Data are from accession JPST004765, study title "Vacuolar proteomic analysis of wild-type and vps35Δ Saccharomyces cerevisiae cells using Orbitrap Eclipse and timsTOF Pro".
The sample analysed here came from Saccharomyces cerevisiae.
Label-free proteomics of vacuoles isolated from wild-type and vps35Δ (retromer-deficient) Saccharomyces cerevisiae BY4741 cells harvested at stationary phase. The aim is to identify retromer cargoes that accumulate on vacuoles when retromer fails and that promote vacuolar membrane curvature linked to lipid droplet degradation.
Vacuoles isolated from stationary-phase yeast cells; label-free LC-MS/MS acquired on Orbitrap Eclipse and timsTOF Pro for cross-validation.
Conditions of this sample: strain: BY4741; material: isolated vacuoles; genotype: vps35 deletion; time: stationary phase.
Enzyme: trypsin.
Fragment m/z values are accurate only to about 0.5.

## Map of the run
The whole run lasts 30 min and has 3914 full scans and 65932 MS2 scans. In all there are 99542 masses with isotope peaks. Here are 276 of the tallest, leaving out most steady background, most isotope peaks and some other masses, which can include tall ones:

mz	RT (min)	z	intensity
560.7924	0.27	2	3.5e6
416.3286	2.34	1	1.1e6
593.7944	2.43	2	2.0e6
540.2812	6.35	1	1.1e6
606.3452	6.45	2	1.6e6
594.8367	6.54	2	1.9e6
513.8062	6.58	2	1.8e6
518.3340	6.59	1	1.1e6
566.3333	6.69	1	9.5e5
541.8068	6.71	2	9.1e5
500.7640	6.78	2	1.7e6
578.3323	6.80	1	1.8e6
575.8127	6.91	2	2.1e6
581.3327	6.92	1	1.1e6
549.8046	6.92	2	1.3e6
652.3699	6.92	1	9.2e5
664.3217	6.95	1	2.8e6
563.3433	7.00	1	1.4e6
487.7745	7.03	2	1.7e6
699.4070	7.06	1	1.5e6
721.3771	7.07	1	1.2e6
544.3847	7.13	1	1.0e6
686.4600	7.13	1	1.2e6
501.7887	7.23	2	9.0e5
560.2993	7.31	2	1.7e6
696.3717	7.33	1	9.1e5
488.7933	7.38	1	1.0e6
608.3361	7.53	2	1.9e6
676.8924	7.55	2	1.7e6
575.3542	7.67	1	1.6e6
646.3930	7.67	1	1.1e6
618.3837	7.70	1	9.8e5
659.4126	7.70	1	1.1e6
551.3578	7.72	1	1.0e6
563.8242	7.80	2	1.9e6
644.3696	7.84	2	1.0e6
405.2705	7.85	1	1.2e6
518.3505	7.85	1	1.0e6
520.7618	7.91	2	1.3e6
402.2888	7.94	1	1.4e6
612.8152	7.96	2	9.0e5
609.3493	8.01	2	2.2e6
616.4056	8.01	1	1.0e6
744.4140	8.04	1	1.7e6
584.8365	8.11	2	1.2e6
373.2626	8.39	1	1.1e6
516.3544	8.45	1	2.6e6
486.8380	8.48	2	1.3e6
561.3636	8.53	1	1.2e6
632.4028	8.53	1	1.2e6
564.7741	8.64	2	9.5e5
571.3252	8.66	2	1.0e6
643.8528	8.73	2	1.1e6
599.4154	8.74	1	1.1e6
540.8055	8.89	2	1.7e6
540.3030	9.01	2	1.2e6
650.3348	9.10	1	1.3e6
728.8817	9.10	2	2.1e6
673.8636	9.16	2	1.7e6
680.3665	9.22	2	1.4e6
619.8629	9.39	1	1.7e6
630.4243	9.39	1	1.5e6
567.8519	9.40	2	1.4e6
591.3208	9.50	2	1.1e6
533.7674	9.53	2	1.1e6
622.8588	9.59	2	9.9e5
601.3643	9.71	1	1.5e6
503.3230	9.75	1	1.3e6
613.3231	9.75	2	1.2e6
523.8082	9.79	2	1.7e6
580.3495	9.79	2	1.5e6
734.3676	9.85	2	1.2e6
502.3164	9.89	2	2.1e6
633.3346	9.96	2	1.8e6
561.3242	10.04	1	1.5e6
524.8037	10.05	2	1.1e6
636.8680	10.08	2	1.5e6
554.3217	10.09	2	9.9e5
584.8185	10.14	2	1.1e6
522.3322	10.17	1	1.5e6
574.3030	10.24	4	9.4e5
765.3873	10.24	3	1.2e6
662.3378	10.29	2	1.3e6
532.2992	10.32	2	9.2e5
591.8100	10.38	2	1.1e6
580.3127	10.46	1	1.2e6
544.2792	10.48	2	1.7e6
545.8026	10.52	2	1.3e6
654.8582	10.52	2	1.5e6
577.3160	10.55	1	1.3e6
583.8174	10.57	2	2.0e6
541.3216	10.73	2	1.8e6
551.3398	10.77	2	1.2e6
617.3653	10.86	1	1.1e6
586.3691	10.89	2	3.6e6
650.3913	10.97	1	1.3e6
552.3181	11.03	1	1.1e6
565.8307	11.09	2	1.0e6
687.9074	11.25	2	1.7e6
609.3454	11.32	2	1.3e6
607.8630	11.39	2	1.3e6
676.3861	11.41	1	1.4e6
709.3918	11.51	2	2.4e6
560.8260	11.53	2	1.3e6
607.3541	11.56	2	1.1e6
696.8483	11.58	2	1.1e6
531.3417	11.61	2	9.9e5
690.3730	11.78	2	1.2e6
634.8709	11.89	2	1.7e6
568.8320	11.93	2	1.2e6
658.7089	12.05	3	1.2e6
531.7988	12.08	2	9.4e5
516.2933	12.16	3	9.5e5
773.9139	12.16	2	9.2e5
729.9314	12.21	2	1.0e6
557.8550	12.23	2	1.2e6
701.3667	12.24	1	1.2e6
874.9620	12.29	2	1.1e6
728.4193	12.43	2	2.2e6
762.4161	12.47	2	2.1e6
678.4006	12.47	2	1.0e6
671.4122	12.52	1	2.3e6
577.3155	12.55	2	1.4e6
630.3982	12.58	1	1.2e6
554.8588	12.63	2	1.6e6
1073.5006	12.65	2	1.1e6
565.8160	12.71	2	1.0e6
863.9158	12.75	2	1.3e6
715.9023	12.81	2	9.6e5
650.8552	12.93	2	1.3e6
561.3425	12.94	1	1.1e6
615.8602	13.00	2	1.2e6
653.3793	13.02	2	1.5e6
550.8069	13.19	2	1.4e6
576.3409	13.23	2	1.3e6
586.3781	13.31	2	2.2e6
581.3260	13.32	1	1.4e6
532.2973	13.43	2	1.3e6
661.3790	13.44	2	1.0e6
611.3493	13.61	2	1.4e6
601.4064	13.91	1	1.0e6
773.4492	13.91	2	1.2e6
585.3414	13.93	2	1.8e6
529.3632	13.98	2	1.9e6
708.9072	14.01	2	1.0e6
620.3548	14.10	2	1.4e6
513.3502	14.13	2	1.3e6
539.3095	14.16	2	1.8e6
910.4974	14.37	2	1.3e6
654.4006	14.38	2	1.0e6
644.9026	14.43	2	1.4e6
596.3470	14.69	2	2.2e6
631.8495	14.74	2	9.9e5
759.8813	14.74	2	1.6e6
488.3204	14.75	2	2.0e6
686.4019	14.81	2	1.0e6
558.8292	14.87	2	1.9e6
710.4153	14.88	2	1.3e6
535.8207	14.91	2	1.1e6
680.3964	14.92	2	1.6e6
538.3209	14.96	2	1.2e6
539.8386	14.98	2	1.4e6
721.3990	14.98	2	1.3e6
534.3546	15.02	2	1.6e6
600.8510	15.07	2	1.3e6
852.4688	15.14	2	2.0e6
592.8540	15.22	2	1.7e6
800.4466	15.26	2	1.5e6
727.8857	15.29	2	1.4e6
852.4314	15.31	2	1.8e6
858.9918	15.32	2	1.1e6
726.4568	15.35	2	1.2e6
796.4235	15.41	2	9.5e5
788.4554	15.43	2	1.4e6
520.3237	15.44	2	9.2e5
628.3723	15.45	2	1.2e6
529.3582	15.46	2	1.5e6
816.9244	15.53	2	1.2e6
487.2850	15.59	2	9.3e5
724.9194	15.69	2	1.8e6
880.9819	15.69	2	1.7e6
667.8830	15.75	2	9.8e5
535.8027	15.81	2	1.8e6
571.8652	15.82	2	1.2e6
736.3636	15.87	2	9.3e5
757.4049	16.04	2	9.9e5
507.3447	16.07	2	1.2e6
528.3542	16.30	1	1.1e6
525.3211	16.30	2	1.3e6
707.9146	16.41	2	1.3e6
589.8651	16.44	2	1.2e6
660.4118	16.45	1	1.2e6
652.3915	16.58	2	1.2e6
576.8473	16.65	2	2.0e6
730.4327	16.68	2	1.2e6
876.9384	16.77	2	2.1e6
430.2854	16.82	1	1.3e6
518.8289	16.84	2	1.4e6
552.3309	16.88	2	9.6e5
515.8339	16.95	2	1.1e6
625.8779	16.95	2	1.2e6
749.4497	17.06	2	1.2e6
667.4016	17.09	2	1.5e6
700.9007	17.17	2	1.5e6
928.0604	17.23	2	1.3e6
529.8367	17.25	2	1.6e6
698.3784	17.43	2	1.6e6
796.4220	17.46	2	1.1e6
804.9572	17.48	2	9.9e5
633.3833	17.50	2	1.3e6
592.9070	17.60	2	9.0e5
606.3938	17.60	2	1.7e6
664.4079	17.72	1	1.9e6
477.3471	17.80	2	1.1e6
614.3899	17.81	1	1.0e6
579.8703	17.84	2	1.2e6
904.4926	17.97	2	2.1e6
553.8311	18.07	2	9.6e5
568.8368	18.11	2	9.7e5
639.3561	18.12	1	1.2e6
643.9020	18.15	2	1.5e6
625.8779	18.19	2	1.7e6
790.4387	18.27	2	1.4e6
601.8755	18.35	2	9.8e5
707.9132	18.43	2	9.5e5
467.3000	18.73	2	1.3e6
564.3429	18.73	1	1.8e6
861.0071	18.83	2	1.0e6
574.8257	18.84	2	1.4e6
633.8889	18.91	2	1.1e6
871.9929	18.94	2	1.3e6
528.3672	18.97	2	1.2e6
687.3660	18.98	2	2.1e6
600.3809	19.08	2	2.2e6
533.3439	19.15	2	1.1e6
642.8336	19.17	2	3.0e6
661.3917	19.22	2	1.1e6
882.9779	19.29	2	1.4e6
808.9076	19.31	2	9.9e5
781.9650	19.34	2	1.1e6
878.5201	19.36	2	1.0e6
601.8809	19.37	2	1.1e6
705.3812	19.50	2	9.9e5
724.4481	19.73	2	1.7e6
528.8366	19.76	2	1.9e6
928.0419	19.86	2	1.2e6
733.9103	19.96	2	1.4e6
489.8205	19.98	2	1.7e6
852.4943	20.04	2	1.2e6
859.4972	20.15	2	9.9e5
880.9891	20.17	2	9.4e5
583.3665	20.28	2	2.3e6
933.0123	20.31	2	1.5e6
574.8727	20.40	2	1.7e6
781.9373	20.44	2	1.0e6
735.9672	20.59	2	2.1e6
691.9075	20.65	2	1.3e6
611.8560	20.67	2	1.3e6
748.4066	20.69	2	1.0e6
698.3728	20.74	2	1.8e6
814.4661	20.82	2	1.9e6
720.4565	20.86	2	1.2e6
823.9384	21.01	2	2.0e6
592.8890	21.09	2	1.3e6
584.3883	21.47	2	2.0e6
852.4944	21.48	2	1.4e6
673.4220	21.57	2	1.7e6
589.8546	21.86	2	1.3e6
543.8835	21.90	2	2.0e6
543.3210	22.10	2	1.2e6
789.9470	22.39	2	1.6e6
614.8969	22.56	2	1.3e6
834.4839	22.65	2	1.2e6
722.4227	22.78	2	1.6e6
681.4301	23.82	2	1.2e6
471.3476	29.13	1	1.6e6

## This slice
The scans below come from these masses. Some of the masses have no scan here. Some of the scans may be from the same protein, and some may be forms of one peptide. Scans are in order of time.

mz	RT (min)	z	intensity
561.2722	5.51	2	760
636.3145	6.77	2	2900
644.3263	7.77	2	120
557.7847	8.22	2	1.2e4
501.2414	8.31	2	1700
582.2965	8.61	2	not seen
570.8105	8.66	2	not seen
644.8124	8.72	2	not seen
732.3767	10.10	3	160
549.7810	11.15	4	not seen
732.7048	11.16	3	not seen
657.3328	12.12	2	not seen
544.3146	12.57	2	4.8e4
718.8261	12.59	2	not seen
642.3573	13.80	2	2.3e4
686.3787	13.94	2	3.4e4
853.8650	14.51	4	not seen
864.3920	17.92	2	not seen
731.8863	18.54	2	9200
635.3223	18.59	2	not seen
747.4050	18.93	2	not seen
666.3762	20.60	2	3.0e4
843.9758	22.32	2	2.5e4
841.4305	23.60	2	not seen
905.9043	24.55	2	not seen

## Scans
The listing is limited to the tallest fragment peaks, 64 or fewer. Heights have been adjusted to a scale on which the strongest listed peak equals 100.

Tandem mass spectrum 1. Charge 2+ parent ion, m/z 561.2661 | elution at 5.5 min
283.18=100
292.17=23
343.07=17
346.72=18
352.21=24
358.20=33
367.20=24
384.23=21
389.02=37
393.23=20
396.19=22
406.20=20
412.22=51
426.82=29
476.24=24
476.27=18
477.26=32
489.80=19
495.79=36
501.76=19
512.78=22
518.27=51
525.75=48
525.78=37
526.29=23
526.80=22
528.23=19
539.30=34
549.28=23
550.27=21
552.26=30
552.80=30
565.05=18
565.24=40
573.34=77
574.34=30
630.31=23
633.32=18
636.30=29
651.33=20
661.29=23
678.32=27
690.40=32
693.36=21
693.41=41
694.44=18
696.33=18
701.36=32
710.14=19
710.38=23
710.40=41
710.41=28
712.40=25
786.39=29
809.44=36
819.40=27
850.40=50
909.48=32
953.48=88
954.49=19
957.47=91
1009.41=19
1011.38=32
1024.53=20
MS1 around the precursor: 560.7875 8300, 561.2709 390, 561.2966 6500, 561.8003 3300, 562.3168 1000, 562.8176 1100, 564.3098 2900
Top candidate: (+26.02)-AANEHETAPR, probability 0.85; or something else, probability 0.15
From: Long-chain-fatty-acid--CoA ligase 1 (FAA1, P30624) (or a close relative)
Annotation:
283.18: b3
953.48: y8
573.34: y5
412.22: b4
850.40: b8
710.40: y6
477.26: y8++
552.26: precursor-H2O++
574.34: y5 13C
678.32: b6
549.28: b5
661.29: b6-NH3
512.78: y9++
384.23: a4
693.36: y6-NH3
1024.53: y9
954.49: y8 13C

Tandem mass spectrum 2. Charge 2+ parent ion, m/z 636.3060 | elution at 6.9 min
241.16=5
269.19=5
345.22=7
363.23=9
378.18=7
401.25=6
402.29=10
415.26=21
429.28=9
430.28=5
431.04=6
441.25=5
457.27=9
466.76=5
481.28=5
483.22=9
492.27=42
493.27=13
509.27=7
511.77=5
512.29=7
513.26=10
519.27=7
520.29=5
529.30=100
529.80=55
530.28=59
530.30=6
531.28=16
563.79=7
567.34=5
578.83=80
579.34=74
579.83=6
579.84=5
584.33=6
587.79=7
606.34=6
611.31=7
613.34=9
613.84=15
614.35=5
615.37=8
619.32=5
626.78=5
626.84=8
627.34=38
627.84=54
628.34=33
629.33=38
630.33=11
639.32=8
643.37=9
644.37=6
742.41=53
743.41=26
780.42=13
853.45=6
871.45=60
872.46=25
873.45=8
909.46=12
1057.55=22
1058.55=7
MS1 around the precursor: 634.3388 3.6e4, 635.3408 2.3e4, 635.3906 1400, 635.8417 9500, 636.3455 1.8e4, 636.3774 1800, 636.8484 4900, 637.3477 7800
Top candidate: DVK(+58.01)EIHEESK, probability 0.75; or something else, probability 0.25
From: Long-chain-fatty-acid--CoA ligase 1 (FAA1, P30624), if the peptide is right
Annotation:
529.30: y8++
578.83: y9++
871.45: y7
742.41: y6
492.27: y4
627.34: precursor-H2O++
629.33: y5
743.41: y6 13C
872.46: y7 13C
1057.55: y8
493.27: y4 13C
780.42: b6
909.46: b7
630.33: y5 13C
513.26: b4-NH3
363.23: y3
643.37: b5
615.37: a5
345.22: y3-H2O
611.31: y5-H2O
512.29: b4-H2O
1058.55: y8 13C
853.45: y7-H2O
401.25: b3
530.30: b4

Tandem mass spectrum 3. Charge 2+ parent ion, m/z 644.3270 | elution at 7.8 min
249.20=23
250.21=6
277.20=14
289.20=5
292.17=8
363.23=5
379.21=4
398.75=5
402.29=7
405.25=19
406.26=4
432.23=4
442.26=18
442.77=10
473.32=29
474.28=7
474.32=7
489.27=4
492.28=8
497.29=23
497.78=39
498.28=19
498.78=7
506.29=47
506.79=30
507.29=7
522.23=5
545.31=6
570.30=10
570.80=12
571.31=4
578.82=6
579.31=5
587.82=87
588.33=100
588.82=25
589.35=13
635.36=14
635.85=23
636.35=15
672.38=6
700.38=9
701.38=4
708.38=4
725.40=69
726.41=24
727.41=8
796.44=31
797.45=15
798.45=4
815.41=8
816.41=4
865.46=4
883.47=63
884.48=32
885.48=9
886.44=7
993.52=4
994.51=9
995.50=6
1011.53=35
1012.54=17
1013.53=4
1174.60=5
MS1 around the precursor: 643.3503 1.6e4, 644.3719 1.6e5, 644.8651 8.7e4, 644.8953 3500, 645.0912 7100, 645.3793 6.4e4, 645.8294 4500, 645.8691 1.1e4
Top candidate: IYQSAHDAINR, probability 0.99
From: Long-chain-fatty-acid--CoA ligase 1 (FAA1, P30624)
Annotation:
588.33: y5
587.82: y10++
725.40: y6
883.47: y8
506.29: y9++
1011.53: y9
884.48: y8 13C
796.44: y7
473.32: y4
726.41: y6 13C
497.29: y9-H2O++
249.20: a2
405.25: b3
442.26: y8++
1012.54: y9 13C
797.45: y7 13C
277.20: b2
635.36: precursor-H2O++
570.30: y5-H2O
994.51: y9-NH3
700.38: b6
815.41: b7
492.28: b4
402.29: y3
886.44: b8
545.31: b5-H2O
995.50: y9-NH3 13C
672.38: a6
398.75: y7++
289.20: y2
363.23: y6++
1174.60: y10
816.41: b7 13C
708.38: y6-NH3
406.26: b3 13C
993.52: y9-H2O
701.38: b6 13C
865.46: y8-H2O

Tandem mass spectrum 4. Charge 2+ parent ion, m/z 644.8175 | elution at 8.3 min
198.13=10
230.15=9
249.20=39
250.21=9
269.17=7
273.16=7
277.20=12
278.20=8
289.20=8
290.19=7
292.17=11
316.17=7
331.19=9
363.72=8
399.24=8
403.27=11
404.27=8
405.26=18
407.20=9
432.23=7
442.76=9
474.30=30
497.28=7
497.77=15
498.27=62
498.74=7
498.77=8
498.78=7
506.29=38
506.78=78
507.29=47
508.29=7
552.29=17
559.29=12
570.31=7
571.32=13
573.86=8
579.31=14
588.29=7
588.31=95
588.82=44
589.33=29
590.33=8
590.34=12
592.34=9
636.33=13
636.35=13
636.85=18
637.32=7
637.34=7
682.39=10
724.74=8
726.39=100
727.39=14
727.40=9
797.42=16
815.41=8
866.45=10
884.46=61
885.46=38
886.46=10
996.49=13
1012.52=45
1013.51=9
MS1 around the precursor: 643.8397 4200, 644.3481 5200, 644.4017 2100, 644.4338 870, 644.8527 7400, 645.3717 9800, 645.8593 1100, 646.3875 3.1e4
Against scan 3, the neutral mass is about 0.98 Da heavier. The peaks in common include that scan's b2, b3, b7, y6++, y8++, y9++ and y10++.
Top candidate: IYQSAHDAIN(+0.98)R, probability 0.95
From: Long-chain-fatty-acid--CoA ligase 1 (FAA1, P30624)
Annotation:
726.39: y6
588.31: y10++
506.78: y9++
884.46: y8
1012.52: y9
249.20: a2
885.46: y8 13C
474.30: y4
589.33: y5
405.26: b3
797.42: y7 or b7-H2O
727.39: y6 13C
571.32: y5-H2O
277.20: b2
403.27: y3
682.39: b6-H2O
866.45: y8-H2O
1013.51: y9 13C
442.76: y8++
363.72: y6++
399.24: y7++ or b7-H2O++
815.41: b7
590.33: y5 13C
273.16: y2-NH3
290.19: y2

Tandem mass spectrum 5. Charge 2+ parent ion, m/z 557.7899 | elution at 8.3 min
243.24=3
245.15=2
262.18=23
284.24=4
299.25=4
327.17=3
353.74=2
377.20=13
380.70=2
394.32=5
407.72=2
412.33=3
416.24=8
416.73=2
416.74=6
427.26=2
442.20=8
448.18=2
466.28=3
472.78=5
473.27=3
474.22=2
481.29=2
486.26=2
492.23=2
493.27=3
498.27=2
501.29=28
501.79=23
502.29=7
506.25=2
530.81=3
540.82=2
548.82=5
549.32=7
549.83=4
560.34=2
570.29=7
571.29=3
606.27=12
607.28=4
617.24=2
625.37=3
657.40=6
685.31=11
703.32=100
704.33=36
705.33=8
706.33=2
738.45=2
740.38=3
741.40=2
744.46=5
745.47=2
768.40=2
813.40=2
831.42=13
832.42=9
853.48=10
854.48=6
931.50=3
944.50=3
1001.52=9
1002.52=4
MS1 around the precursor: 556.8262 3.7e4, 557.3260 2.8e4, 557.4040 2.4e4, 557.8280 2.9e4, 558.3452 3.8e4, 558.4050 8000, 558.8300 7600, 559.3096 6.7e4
Top candidate: IGLKPNDDDK, probability 0.99
From: Long-chain-fatty-acid--CoA ligase 1 (FAA1, P30624)
Annotation:
703.32: y6
704.33: y6 13C
501.29: y9++
262.18: y2
831.42: y7
377.20: y3
606.27: y5
685.31: y6-H2O
853.48: b8
832.42: y7 13C
1001.52: y9
416.24: y7++
854.48: b8 13C
394.32: b4-H2O
472.78: y8++
1002.52: y9 13C
607.28: y5 13C
284.24: b3
944.50: y8
412.33: b4
492.23: y4
738.45: b7
813.40: y7-H2O
245.15: y2-NH3

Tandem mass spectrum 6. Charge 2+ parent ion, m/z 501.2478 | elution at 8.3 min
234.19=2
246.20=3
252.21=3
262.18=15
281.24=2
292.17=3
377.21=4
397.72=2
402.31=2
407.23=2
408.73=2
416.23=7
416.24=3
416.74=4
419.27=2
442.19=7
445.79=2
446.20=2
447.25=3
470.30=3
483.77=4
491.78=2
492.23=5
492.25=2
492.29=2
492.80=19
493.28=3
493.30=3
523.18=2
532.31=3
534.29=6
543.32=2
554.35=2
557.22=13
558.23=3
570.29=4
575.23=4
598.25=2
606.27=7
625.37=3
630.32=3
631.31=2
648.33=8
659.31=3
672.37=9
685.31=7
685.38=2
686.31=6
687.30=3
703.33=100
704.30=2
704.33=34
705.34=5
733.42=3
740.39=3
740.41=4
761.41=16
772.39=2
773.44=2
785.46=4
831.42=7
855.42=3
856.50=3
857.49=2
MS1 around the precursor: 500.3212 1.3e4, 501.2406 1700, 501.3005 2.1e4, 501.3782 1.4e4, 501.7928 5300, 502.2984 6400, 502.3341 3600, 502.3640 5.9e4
Against scan 5, the neutral mass is about 113.08 Da lighter. The peaks in common include that scan's y2, y3, y5, y6 and y7. Moved by the same mass: that scan's b7 to 625.37 (b6 here), b8 to 740.41 (b7 here).
Top candidate: GLKPNDDDK, probability 0.99
From: Long-chain-fatty-acid--CoA ligase 1 (FAA1, P30624)
Annotation:
703.33: y6
262.18: y2
606.27: y5
831.42: y7
685.31: y6-H2O
740.41: b7
377.21: y3
625.37: b6
855.42: b8
493.30: b5-NH3
281.24: b3-H2O
704.30: y6 13C

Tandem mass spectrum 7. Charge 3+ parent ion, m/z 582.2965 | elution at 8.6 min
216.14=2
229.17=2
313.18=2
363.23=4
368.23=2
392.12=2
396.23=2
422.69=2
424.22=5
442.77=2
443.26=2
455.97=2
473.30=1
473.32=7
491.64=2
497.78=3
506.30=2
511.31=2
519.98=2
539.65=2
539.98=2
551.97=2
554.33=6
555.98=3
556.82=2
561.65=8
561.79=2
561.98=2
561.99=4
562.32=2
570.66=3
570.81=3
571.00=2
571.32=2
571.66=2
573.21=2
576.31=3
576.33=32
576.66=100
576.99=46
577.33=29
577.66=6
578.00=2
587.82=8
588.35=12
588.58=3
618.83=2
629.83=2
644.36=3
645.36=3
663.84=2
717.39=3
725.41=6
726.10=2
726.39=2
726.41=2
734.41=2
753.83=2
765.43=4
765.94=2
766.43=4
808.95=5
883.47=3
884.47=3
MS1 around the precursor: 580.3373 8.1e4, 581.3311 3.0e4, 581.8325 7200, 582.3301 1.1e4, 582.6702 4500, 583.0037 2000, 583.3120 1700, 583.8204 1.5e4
Compared with scan 3, the neutral mass is about 457.23 Da heavier. The peaks in common include scan 3's y4, y5, y6, y6++, y8 and y10++.
Top candidate: QSGK(+57.02)IYQSAHDAINR, probability 0.70; or something else, probability 0.30
From: Long-chain-fatty-acid--CoA ligase 1 (FAA1, P30624), if the peptide is right
Annotation:
576.66: precursor-H2O+++
588.35: y5
587.82: y10++
473.32: y4
725.41: y6
554.33: b5-NH3
808.95: y14++
765.43: y13++
363.23: y6++
883.47: y8
644.36: y11++
717.39: b6-NH3
216.14: b2

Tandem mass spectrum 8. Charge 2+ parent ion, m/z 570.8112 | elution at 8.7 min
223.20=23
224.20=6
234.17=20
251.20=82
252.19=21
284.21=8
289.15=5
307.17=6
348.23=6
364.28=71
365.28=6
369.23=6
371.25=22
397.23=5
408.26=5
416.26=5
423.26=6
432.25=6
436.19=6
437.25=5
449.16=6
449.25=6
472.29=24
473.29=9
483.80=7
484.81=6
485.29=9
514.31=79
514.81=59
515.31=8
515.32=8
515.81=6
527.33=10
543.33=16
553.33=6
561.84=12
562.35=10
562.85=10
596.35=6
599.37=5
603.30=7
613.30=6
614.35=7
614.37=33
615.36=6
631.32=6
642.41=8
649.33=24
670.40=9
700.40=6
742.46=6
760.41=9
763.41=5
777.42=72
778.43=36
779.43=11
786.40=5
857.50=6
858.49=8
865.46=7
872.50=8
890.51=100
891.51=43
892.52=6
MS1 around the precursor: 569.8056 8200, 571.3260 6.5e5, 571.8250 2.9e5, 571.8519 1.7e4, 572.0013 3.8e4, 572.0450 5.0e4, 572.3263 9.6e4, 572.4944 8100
Top candidate: LHLYAATSHK, probability 0.99
From: Long-chain-fatty-acid--CoA ligase 1 (FAA1, P30624)
Annotation:
890.51: y8
251.20: b2
514.31: y9++
777.42: y7
364.28: b3
891.51: y8 13C
778.43: y7 13C
614.37: y6
472.29: y4
223.20: a2
371.25: y3
234.17: b2-NH3
543.33: y5
561.84: precursor-H2O++
527.33: b4
760.41: y7-NH3
473.29: y4 13C
872.50: y8-H2O
284.21: y2
596.35: y6-H2O
742.46: a7
615.36: y6 13C
857.50: b8
365.28: b3 13C

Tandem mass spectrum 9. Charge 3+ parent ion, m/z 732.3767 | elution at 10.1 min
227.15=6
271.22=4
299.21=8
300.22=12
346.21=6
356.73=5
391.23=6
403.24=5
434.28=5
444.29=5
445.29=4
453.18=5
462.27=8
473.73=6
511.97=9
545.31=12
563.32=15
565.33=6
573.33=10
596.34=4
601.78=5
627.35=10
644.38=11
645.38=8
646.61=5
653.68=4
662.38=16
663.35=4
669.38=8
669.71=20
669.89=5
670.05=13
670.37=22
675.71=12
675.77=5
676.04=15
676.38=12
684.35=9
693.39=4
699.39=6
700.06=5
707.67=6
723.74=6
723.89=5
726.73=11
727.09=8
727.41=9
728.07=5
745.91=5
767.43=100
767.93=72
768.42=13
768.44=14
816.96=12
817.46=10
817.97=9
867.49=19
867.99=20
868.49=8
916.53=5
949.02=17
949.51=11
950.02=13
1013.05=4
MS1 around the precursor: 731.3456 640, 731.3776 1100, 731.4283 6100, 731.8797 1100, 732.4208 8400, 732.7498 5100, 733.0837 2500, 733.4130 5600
Top candidate: VAQYTVPVGK(+57.02)AANEHETAPR, probability 0.35; or something else, probability 0.65
From: Long-chain-fatty-acid--CoA ligase 1 (FAA1, P30624), if the peptide is right
Annotation:
767.43: y14++
867.49: y16++ or b16-H2O++
949.02: y17++
662.38: b6
676.04: y18+++
563.32: b5
545.31: b5-H2O or y15+++
816.96: y15++
644.38: b6-H2O
726.73: precursor-H2O+++
573.33: y5
299.21: b3
462.27: b4
669.38: y12++
663.35: b6 13C
1013.05: y18++
271.22: a3

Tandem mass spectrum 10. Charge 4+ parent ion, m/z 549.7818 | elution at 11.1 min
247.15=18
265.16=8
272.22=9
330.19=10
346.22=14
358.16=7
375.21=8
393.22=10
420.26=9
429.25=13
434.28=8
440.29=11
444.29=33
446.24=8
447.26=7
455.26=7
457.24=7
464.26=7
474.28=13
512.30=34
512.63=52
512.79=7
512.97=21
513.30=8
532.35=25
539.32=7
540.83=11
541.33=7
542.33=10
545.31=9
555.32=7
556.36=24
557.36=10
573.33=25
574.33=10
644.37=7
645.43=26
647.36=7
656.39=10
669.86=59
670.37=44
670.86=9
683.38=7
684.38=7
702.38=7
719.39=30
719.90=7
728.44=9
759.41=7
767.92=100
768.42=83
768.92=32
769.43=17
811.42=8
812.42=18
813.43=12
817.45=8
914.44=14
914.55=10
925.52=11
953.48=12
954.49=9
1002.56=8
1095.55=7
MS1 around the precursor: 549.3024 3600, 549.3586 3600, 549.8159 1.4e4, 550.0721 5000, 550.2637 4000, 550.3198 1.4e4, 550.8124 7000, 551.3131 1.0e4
Compared with scan 1, the neutral mass is about 1074.58 Da heavier. Shared peaks include that scan's y5, y8 and y9++.
Top candidate: VAQYTVPVGK(+58.01)AANEHETAPR, probability 0.70; or something else, probability 0.30
From: Long-chain-fatty-acid--CoA ligase 1 (FAA1, P30624), if the peptide is right
Annotation:
767.92: y14++
669.86: y12++
512.30: y14+++
444.29: y4
719.39: y13++
645.43: b6-NH3
573.33: y5
556.36: y5-NH3
512.97: y9++
812.42: b15++
953.48: y8
557.36: y5-NH3 13C
574.33: y5 13C
542.33: b10-H2O++ or b15+++
272.22: y2
420.26: y7++
817.45: y15++
434.28: a4
1002.56: b19-H2O++
555.32: y5-H2O
1095.55: y10
644.37: b6-H2O
759.41: b7

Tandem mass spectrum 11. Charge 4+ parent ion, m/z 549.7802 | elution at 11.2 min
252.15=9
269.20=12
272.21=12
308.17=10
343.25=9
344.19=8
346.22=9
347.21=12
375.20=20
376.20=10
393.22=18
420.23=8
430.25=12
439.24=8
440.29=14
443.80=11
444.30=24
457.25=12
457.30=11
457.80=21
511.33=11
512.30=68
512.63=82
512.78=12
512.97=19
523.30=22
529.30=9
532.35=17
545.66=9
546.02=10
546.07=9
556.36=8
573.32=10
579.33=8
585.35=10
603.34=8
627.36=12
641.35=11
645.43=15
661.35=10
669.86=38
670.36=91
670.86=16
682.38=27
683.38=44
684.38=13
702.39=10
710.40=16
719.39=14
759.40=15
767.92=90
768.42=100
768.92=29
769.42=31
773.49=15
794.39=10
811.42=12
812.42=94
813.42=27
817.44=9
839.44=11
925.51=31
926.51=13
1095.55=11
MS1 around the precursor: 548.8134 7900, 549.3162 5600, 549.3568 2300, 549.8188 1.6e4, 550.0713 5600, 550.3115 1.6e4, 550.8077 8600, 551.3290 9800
Top candidate: VAQYTVPVGK(+58.01)AANEHETAPR, probability 0.75; or something else, probability 0.25
From: Long-chain-fatty-acid--CoA ligase 1 (FAA1, P30624), if the peptide is right
Annotation:
812.42: b15++
767.92: y14++
512.30: y14+++
669.86: y12++
444.30: y4
710.40: y6
759.40: b7
645.43: b6-NH3
719.39: y13++
272.21: y2
1095.55: y10
839.44: y7
641.35: y11++
573.32: y5
817.44: y15++
343.25: y3

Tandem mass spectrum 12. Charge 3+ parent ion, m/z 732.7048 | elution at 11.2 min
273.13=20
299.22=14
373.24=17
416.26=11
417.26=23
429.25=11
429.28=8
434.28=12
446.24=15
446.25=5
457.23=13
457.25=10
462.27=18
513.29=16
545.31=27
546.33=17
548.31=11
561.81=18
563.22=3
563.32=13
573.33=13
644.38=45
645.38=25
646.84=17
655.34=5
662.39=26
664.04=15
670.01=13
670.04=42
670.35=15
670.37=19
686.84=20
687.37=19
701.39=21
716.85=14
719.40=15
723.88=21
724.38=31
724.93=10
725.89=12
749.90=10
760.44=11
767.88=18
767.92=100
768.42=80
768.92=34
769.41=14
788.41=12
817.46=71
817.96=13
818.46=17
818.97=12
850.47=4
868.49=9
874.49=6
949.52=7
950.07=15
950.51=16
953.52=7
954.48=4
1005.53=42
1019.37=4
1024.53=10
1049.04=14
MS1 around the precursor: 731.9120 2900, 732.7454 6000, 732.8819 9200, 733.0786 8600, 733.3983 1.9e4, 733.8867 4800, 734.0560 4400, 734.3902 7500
Relative to scan 1, this peptide measures about 1074.57 Da heavier. The peaks in common include that scan's y5, y8 and y9.
Top candidate: VAQYTVPVGK(+58.01)AANEHETAPR, probability 0.70; or something else, probability 0.30
From: Long-chain-fatty-acid--CoA ligase 1 (FAA1, P30624), if the peptide is right
Annotation:
767.92: y14++
817.46: y15++
644.38: b6-H2O
670.04: y12++
545.31: b5-H2O or y15+++
662.39: b6
645.38: b6-H2O 13C
462.27: b4
719.40: y13++
1049.04: y19++
299.22: b3
573.33: y5
563.32: b5
548.31: y10++
1024.53: y9
953.52: y8
949.52: y17++
954.48: y8 13C

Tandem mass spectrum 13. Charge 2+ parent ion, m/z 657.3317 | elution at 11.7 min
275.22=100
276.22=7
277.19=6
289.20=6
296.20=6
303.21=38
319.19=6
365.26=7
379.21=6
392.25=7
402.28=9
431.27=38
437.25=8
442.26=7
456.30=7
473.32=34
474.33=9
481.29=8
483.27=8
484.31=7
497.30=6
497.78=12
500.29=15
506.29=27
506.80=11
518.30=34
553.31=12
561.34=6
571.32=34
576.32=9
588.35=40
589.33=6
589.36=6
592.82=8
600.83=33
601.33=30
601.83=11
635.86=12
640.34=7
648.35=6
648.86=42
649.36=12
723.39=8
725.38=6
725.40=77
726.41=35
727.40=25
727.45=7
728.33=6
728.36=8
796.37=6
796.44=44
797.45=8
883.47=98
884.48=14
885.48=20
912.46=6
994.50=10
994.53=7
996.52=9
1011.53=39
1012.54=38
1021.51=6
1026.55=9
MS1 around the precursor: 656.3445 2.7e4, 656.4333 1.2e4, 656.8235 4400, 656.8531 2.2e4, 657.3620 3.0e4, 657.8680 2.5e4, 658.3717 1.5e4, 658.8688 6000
Against scan 3, this peptide measures about 26.01 Da heavier. Recurring here: that scan's y4, y5, y6, y7, y8, y8++, y9 and y9++. Shifted by that mass: scan 3's b2 to 303.21, b3 to 431.27, b4 to 518.30, b8 to 912.46.
Top candidate: (+26.02)-IYQSAHDAINR, probability 0.75; or something else, probability 0.25
From: Long-chain-fatty-acid--CoA ligase 1 (FAA1, P30624), if the peptide is right
Annotation:
275.22: a2
883.47: y8
725.40: y6
796.44: y7
588.35: y5
1011.53: y9
303.21: b2
431.27: b3
571.32: b5-H2O or y5-NH3
473.32: y4
518.30: b4
506.29: y9++
500.29: b4-H2O
884.48: y8 13C
994.50: y9-NH3
474.33: y4 13C
402.28: y3
797.45: y7 13C
456.30: y4-NH3
442.26: y8++
589.36: b5
648.35: precursor-H2O++
289.20: y2
912.46: b8

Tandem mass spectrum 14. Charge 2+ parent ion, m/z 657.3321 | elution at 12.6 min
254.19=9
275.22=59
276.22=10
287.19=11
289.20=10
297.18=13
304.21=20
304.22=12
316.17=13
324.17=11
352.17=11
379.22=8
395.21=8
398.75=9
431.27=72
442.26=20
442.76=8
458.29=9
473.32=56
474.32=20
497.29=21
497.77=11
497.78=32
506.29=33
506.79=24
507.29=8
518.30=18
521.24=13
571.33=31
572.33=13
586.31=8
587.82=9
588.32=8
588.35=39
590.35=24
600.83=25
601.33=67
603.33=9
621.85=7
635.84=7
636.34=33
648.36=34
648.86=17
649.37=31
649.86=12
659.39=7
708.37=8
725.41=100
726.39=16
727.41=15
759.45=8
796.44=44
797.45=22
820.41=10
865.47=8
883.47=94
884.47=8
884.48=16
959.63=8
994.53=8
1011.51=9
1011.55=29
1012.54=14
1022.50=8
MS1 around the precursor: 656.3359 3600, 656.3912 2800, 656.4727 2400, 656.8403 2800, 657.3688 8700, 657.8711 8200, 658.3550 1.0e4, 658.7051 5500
Relative to scan 3, this peptide measures about 26.01 Da heavier. Recurring here: scan 3's y6, y7, y7++, y8, y8++, y9, y9++ and y10++. Shifted by that mass: that scan's b3 to 431.27, b4 to 518.30.
Top candidate: (+26.02)-IYQSAHDAINR, probability 0.90
From: Long-chain-fatty-acid--CoA ligase 1 (FAA1, P30624)
Annotation:
725.41: y6
883.47: y8
431.27: b3
275.22: a2
473.32: y4
796.44: y7
588.35: y5
648.36: precursor-H2O++
506.29: y9++
571.33: b5-H2O or y5-NH3
1011.55: y9
797.45: y7 13C
442.26: y8++
474.32: y4 13C
518.30: b4
1012.54: y9 13C
289.20: y2
398.75: y7++
587.82: y10++
865.47: y8-H2O
884.47: y8 13C
994.53: y9-NH3

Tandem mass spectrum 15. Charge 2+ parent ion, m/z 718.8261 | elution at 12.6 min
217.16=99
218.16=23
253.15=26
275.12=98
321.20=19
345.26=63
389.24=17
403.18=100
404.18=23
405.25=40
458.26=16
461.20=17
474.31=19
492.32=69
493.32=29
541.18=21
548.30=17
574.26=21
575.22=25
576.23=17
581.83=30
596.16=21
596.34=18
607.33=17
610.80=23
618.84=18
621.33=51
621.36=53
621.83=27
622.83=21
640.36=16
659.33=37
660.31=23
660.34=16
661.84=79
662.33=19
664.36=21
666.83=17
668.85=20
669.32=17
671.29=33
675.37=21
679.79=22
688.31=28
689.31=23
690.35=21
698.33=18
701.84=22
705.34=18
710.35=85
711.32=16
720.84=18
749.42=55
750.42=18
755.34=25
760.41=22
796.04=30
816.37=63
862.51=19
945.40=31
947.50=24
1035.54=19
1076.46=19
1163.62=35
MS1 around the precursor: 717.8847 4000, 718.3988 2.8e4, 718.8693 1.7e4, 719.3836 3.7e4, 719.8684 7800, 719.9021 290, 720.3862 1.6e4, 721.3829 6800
Top candidate: NC(+57.02)QGDLQEFKPT, probability 0.99
From: Long-chain-fatty-acid--CoA ligase 1 (FAA1, P30624)
Annotation:
403.18: b3
217.16: y2
275.12: b2
661.84: y11++
492.32: y4
816.37: b7
345.26: y3
749.42: y6
621.36: y5
659.33: b11++
671.29: b6-NH3
945.40: b8
581.83: y10++
493.32: y4 13C
688.31: b6
575.22: b5
404.18: b3 13C
474.31: y4-H2O
862.51: y7
750.42: y6 13C

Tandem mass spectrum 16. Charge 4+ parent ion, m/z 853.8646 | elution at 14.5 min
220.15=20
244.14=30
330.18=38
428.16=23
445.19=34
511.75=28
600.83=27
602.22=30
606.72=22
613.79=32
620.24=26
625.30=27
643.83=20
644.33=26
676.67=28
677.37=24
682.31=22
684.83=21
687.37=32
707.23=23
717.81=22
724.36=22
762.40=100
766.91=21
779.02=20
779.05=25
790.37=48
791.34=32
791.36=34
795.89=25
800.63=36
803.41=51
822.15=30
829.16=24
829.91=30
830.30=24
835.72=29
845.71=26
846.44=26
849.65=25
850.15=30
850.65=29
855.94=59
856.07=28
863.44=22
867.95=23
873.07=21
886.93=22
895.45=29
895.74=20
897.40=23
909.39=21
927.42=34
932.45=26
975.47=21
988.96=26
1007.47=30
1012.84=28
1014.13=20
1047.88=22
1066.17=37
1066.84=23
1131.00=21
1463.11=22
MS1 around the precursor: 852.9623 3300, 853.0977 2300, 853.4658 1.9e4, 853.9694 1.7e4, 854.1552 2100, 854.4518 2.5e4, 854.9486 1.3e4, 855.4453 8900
Top candidate: ESC(+57.02)NEIDVHPPGKDDLC(+57.02)C(+57.02)IM(+15.99)YTSGSTGEPK, probability 0.90
From: Long-chain-fatty-acid--CoA ligase 1 (FAA1, P30624)
Annotation:
762.40: y8
855.94: y23+++
1066.17: y28+++
244.14: y2
602.22: b5-H2O
1012.84: y27+++
620.24: b5
846.44: y9-NH3
849.65: precursor-H2O++++
830.30: b7-H2O
863.44: y9
643.83: y12++

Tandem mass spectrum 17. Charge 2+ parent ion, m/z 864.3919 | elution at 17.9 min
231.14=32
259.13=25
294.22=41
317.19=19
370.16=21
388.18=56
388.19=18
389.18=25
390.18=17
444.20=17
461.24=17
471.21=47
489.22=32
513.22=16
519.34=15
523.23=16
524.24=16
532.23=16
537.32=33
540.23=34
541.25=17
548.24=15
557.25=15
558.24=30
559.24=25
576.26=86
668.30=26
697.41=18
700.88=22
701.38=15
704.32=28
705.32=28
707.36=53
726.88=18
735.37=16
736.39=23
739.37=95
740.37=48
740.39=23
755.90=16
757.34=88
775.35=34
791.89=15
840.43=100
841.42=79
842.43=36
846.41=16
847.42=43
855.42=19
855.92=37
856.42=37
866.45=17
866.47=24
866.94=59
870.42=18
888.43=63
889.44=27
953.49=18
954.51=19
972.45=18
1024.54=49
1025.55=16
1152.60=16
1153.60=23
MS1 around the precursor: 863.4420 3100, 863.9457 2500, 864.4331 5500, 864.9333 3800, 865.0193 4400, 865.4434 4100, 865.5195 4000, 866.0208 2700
Top candidate: EEETSQALTSDGWFK, probability 0.99
From: Long-chain-fatty-acid--CoA ligase 1 (FAA1, P30624)
Annotation:
840.43: y7
739.37: y6
757.34: b7-H2O
576.26: b5
888.43: b8
388.18: b3
1024.54: y9
740.37: y6 13C
471.21: b4-H2O
294.22: y2
775.35: b7
537.32: y4
489.22: b4
231.14: a2
558.24: b5-H2O
704.32: b6
889.44: b8 13C
259.13: b2
370.16: b3-H2O
855.42: precursor-H2O++
870.42: b8-H2O
953.49: y8
972.45: b9-NH3
461.24: a4
735.37: y13++
1152.60: y10
1025.55: y9 13C
548.24: a5
519.34: y4-H2O

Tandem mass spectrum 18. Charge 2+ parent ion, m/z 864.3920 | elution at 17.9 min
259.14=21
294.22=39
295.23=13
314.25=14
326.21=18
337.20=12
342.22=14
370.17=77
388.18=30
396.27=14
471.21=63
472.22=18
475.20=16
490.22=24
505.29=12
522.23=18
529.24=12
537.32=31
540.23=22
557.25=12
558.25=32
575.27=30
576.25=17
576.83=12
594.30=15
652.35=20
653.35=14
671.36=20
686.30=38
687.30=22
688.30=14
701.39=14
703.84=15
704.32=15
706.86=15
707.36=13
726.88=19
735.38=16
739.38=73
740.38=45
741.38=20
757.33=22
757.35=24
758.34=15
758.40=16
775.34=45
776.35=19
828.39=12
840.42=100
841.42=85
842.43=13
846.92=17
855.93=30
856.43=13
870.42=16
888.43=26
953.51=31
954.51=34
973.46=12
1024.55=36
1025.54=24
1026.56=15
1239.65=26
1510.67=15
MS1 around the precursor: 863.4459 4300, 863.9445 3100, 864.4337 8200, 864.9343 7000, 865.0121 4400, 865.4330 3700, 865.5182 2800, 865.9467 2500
Same precursor as scan 17 and at about the same time. The peaks in common include that scan's b8, y2, y4, y6, y7, y8, y9 and y13++.
Top candidate: EEETSQALTSDGWFK, probability 0.99
From: Long-chain-fatty-acid--CoA ligase 1 (FAA1, P30624)
Annotation:
840.42: y7
370.17: b3-H2O
739.38: y6
471.21: b4-H2O
775.34: b7
740.38: y6 13C
294.22: y2
686.30: b6-H2O
1024.55: y9
558.25: b5-H2O
537.32: y4
953.51: y8
388.18: b3
888.43: b8
1239.65: y11
1025.54: y9 13C
757.35: b7-H2O
259.14: b2
652.35: y5
776.35: b7 13C
472.22: b4-H2O 13C
576.25: b5
735.38: y13++
870.42: b8-H2O
704.32: b6
576.83: y10++

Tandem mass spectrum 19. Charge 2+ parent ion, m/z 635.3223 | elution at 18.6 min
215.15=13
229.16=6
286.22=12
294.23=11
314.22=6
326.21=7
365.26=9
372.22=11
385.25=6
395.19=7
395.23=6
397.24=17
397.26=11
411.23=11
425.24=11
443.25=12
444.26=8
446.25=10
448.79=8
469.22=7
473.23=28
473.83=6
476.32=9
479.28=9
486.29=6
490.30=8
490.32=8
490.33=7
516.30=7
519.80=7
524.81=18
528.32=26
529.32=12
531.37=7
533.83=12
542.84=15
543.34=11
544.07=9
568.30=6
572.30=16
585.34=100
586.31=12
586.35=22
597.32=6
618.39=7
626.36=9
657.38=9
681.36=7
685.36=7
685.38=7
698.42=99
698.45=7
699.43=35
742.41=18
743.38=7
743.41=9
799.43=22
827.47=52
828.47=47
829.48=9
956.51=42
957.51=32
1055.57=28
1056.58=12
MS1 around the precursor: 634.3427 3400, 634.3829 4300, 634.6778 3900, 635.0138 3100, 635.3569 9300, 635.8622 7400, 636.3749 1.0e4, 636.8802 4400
Top candidate: VDVEELGYFAK, probability 0.99
From: Long-chain-fatty-acid--CoA ligase 1 (FAA1, P30624)
Annotation:
585.34: y5
698.42: y6
827.47: y7
956.51: y8
957.51: y8 13C
1055.57: y9
528.32: y4
742.41: b7
572.30: b5
215.15: b2
443.25: b4
586.31: y5 13C
529.32: y4 13C
286.22: a3
1056.58: y9 13C
425.24: b4-H2O
626.36: precursor-H2O++
365.26: y3
657.38: a6
681.36: y6-NH3
685.36: b6
743.38: b7 13C
314.22: b3
568.30: y5-NH3

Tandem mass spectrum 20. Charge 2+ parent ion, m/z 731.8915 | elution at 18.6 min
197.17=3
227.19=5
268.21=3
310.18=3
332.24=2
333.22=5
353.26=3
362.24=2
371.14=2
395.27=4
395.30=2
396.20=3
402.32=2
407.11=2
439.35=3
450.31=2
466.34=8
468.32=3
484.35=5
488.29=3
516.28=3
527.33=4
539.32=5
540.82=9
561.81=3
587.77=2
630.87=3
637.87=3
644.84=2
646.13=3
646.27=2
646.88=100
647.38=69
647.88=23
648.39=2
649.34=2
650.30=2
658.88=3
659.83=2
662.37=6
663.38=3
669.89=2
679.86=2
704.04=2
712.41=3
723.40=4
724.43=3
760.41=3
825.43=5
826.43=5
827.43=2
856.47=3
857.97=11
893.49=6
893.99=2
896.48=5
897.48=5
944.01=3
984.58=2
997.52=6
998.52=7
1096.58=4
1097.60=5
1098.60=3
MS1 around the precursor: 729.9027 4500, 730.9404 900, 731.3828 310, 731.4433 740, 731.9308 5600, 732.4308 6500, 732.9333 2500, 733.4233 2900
Top candidate: GIPVVTAYDTLGEK, probability 0.99
From: Long-chain-fatty-acid--CoA ligase 1 (FAA1, P30624)
Annotation:
646.88: y12++
466.34: b5
662.37: y6
997.52: y9
333.22: y3
825.43: y7
896.48: y8
539.32: a6
1096.58: y10
268.21: b3
663.38: y6 13C

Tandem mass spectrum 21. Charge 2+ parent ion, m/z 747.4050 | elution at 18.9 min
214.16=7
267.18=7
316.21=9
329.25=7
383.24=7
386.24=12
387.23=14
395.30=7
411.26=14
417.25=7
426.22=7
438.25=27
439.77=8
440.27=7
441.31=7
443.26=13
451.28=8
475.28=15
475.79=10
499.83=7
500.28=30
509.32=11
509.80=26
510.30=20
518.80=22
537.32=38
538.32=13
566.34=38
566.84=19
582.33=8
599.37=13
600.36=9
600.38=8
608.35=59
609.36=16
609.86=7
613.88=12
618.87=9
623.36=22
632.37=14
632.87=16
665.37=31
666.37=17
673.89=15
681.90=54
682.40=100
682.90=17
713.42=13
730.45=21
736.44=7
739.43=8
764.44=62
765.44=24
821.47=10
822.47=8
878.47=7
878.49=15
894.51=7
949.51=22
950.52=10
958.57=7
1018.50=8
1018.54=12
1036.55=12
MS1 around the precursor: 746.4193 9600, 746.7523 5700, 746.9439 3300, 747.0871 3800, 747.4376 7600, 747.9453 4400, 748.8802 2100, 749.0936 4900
Top candidate: HSNVVAGVGGASLNVL, probability 0.99
From: Long-chain-fatty-acid--CoA ligase 1 (FAA1, P30624)
Annotation:
764.44: b8
608.35: b6
681.90: b15++
537.32: b5
665.37: b7
438.25: b4
765.44: b8 13C
949.51: b11
518.80: b12++
730.45: y8
666.37: b7 13C
609.36: b6 13C
475.28: b11++
878.49: b10
632.37: b14++
411.26: b9++
599.37: y6-NH3
538.32: b5 13C
713.42: y8-NH3
1018.54: b12-H2O
1036.55: b12
509.32: a5
821.47: b9
950.52: b11 13C
439.77: b10++
214.16: y2-NH3
440.27: y4-H2O
736.44: a8

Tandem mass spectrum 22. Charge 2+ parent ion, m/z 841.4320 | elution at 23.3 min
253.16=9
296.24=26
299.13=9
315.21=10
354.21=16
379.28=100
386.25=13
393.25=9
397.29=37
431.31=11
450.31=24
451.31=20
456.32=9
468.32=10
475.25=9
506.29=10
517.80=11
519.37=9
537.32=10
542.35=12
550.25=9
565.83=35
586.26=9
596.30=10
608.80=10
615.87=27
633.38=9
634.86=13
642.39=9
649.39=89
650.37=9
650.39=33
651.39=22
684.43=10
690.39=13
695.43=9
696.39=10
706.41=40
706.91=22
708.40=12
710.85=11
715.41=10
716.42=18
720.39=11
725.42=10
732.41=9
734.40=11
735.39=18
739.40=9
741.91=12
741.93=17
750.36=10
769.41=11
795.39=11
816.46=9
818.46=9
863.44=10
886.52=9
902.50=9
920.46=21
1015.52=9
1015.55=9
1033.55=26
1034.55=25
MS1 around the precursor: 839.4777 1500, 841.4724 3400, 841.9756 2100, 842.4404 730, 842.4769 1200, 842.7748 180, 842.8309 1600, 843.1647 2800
Top candidate: MFLGAQSQGIPVVTAY, probability 0.90
From: Long-chain-fatty-acid--CoA ligase 1 (FAA1, P30624)
Annotation:
649.39: y6
1033.55: b10
1034.55: y10
920.46: b9
735.39: b7
354.21: y3
431.31: b4-H2O
863.44: b8
902.50: b9-H2O
1015.55: b10-H2O
650.37: y6 13C
253.16: y2

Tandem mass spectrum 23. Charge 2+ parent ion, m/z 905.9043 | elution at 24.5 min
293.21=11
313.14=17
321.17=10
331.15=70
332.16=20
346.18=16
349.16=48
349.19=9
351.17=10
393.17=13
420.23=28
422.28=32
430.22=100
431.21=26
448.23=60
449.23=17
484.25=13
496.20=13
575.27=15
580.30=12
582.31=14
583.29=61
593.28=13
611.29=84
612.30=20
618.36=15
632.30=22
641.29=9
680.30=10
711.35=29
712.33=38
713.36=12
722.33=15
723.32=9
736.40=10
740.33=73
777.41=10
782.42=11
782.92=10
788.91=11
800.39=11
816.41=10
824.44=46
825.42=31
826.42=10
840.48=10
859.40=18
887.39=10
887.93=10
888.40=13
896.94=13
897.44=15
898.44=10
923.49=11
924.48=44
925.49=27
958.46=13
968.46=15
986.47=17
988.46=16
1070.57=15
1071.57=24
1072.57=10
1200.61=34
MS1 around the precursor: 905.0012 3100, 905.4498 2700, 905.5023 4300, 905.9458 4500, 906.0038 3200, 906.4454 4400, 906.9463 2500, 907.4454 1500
Top candidate: C(+57.02)STVYEFVLEC(+57.02)FQ(+0.98)K, probability 0.90
From: Long-chain-fatty-acid--CoA ligase 1 (FAA1, P30624)
Annotation:
430.22: b4-H2O
611.29: b5
740.33: b6
331.15: b3-H2O
583.29: y4
448.23: b4
349.16: b3
924.48: y7
712.33: y5
1200.61: y9
825.42: y6
420.23: a4
925.49: y7 13C
431.21: b4-H2O 13C
1071.57: y8
612.30: b5 13C
859.40: a7
986.47: b8
449.23: b4 13C
722.33: b6-H2O
968.46: b8-H2O
896.94: precursor-H2O++
593.28: b5-H2O
958.46: a8
713.36: y5 13C
782.42: y12++
826.42: y6 13C
887.39: b7
321.17: a3
1072.57: y8 13C

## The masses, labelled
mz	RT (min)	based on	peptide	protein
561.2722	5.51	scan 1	(+26.02)-AANEHETAPR	FAA1 (or a close relative)
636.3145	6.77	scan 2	DVK(+58.01)EIHEESK (uncertain)	FAA1, if the peptide is right
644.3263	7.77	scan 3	IYQSAHDAINR	FAA1
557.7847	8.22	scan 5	IGLKPNDDDK	FAA1
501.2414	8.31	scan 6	GLKPNDDDK	FAA1
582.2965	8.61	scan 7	QSGK(+57.02)IYQSAHDAINR (uncertain)	FAA1, if the peptide is right
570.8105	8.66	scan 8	LHLYAATSHK	FAA1
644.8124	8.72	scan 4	IYQSAHDAIN(+0.98)R	FAA1
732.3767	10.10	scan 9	VAQYTVPVGK(+57.02)AANEHETAPR (only a guess)	FAA1, if the peptide is right
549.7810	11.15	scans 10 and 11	VAQYTVPVGK(+58.01)AANEHETAPR (uncertain)	FAA1, if the peptide is right
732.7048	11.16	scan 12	VAQYTVPVGK(+58.01)AANEHETAPR (uncertain)	FAA1, if the peptide is right
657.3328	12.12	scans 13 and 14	(+26.02)-IYQSAHDAINR	FAA1
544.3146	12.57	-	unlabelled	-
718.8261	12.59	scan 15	NC(+57.02)QGDLQEFKPT	FAA1
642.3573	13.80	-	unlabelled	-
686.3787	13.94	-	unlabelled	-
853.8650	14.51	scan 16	ESC(+57.02)NEIDVHPPGKDDLC(+57.02)C(+57.02)IM(+15.99)YTSGSTGEPK	FAA1
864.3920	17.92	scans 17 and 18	EEETSQALTSDGWFK	FAA1
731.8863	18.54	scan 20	GIPVVTAYDTLGEK	FAA1
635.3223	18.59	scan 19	VDVEELGYFAK	FAA1
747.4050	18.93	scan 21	HSNVVAGVGGASLNVL	FAA1
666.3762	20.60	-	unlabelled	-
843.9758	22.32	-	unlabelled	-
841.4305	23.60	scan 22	MFLGAQSQGIPVVTAY	FAA1
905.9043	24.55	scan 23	C(+57.02)STVYEFVLEC(+57.02)FQ(+0.98)K	FAA1

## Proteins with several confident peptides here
- Scans 1, 3, 4, 5, 6, 8, 14, 15, 16, 17, 18, 19, 20, 21, 22 and 23: 13 peptides of Long-chain-fatty-acid--CoA ligase 1 (FAA1, P30624). These scans cover residues 12-21, 39-52, 119-138, 142-163, 217-227, 249-278, 284-299, 348-359, 490-500 and 521-535 of its 700 residues. 1 of the peptides could also come from a close relative. Scans 2, 7, 9, 10, 11, 12 and 13 may belong here too.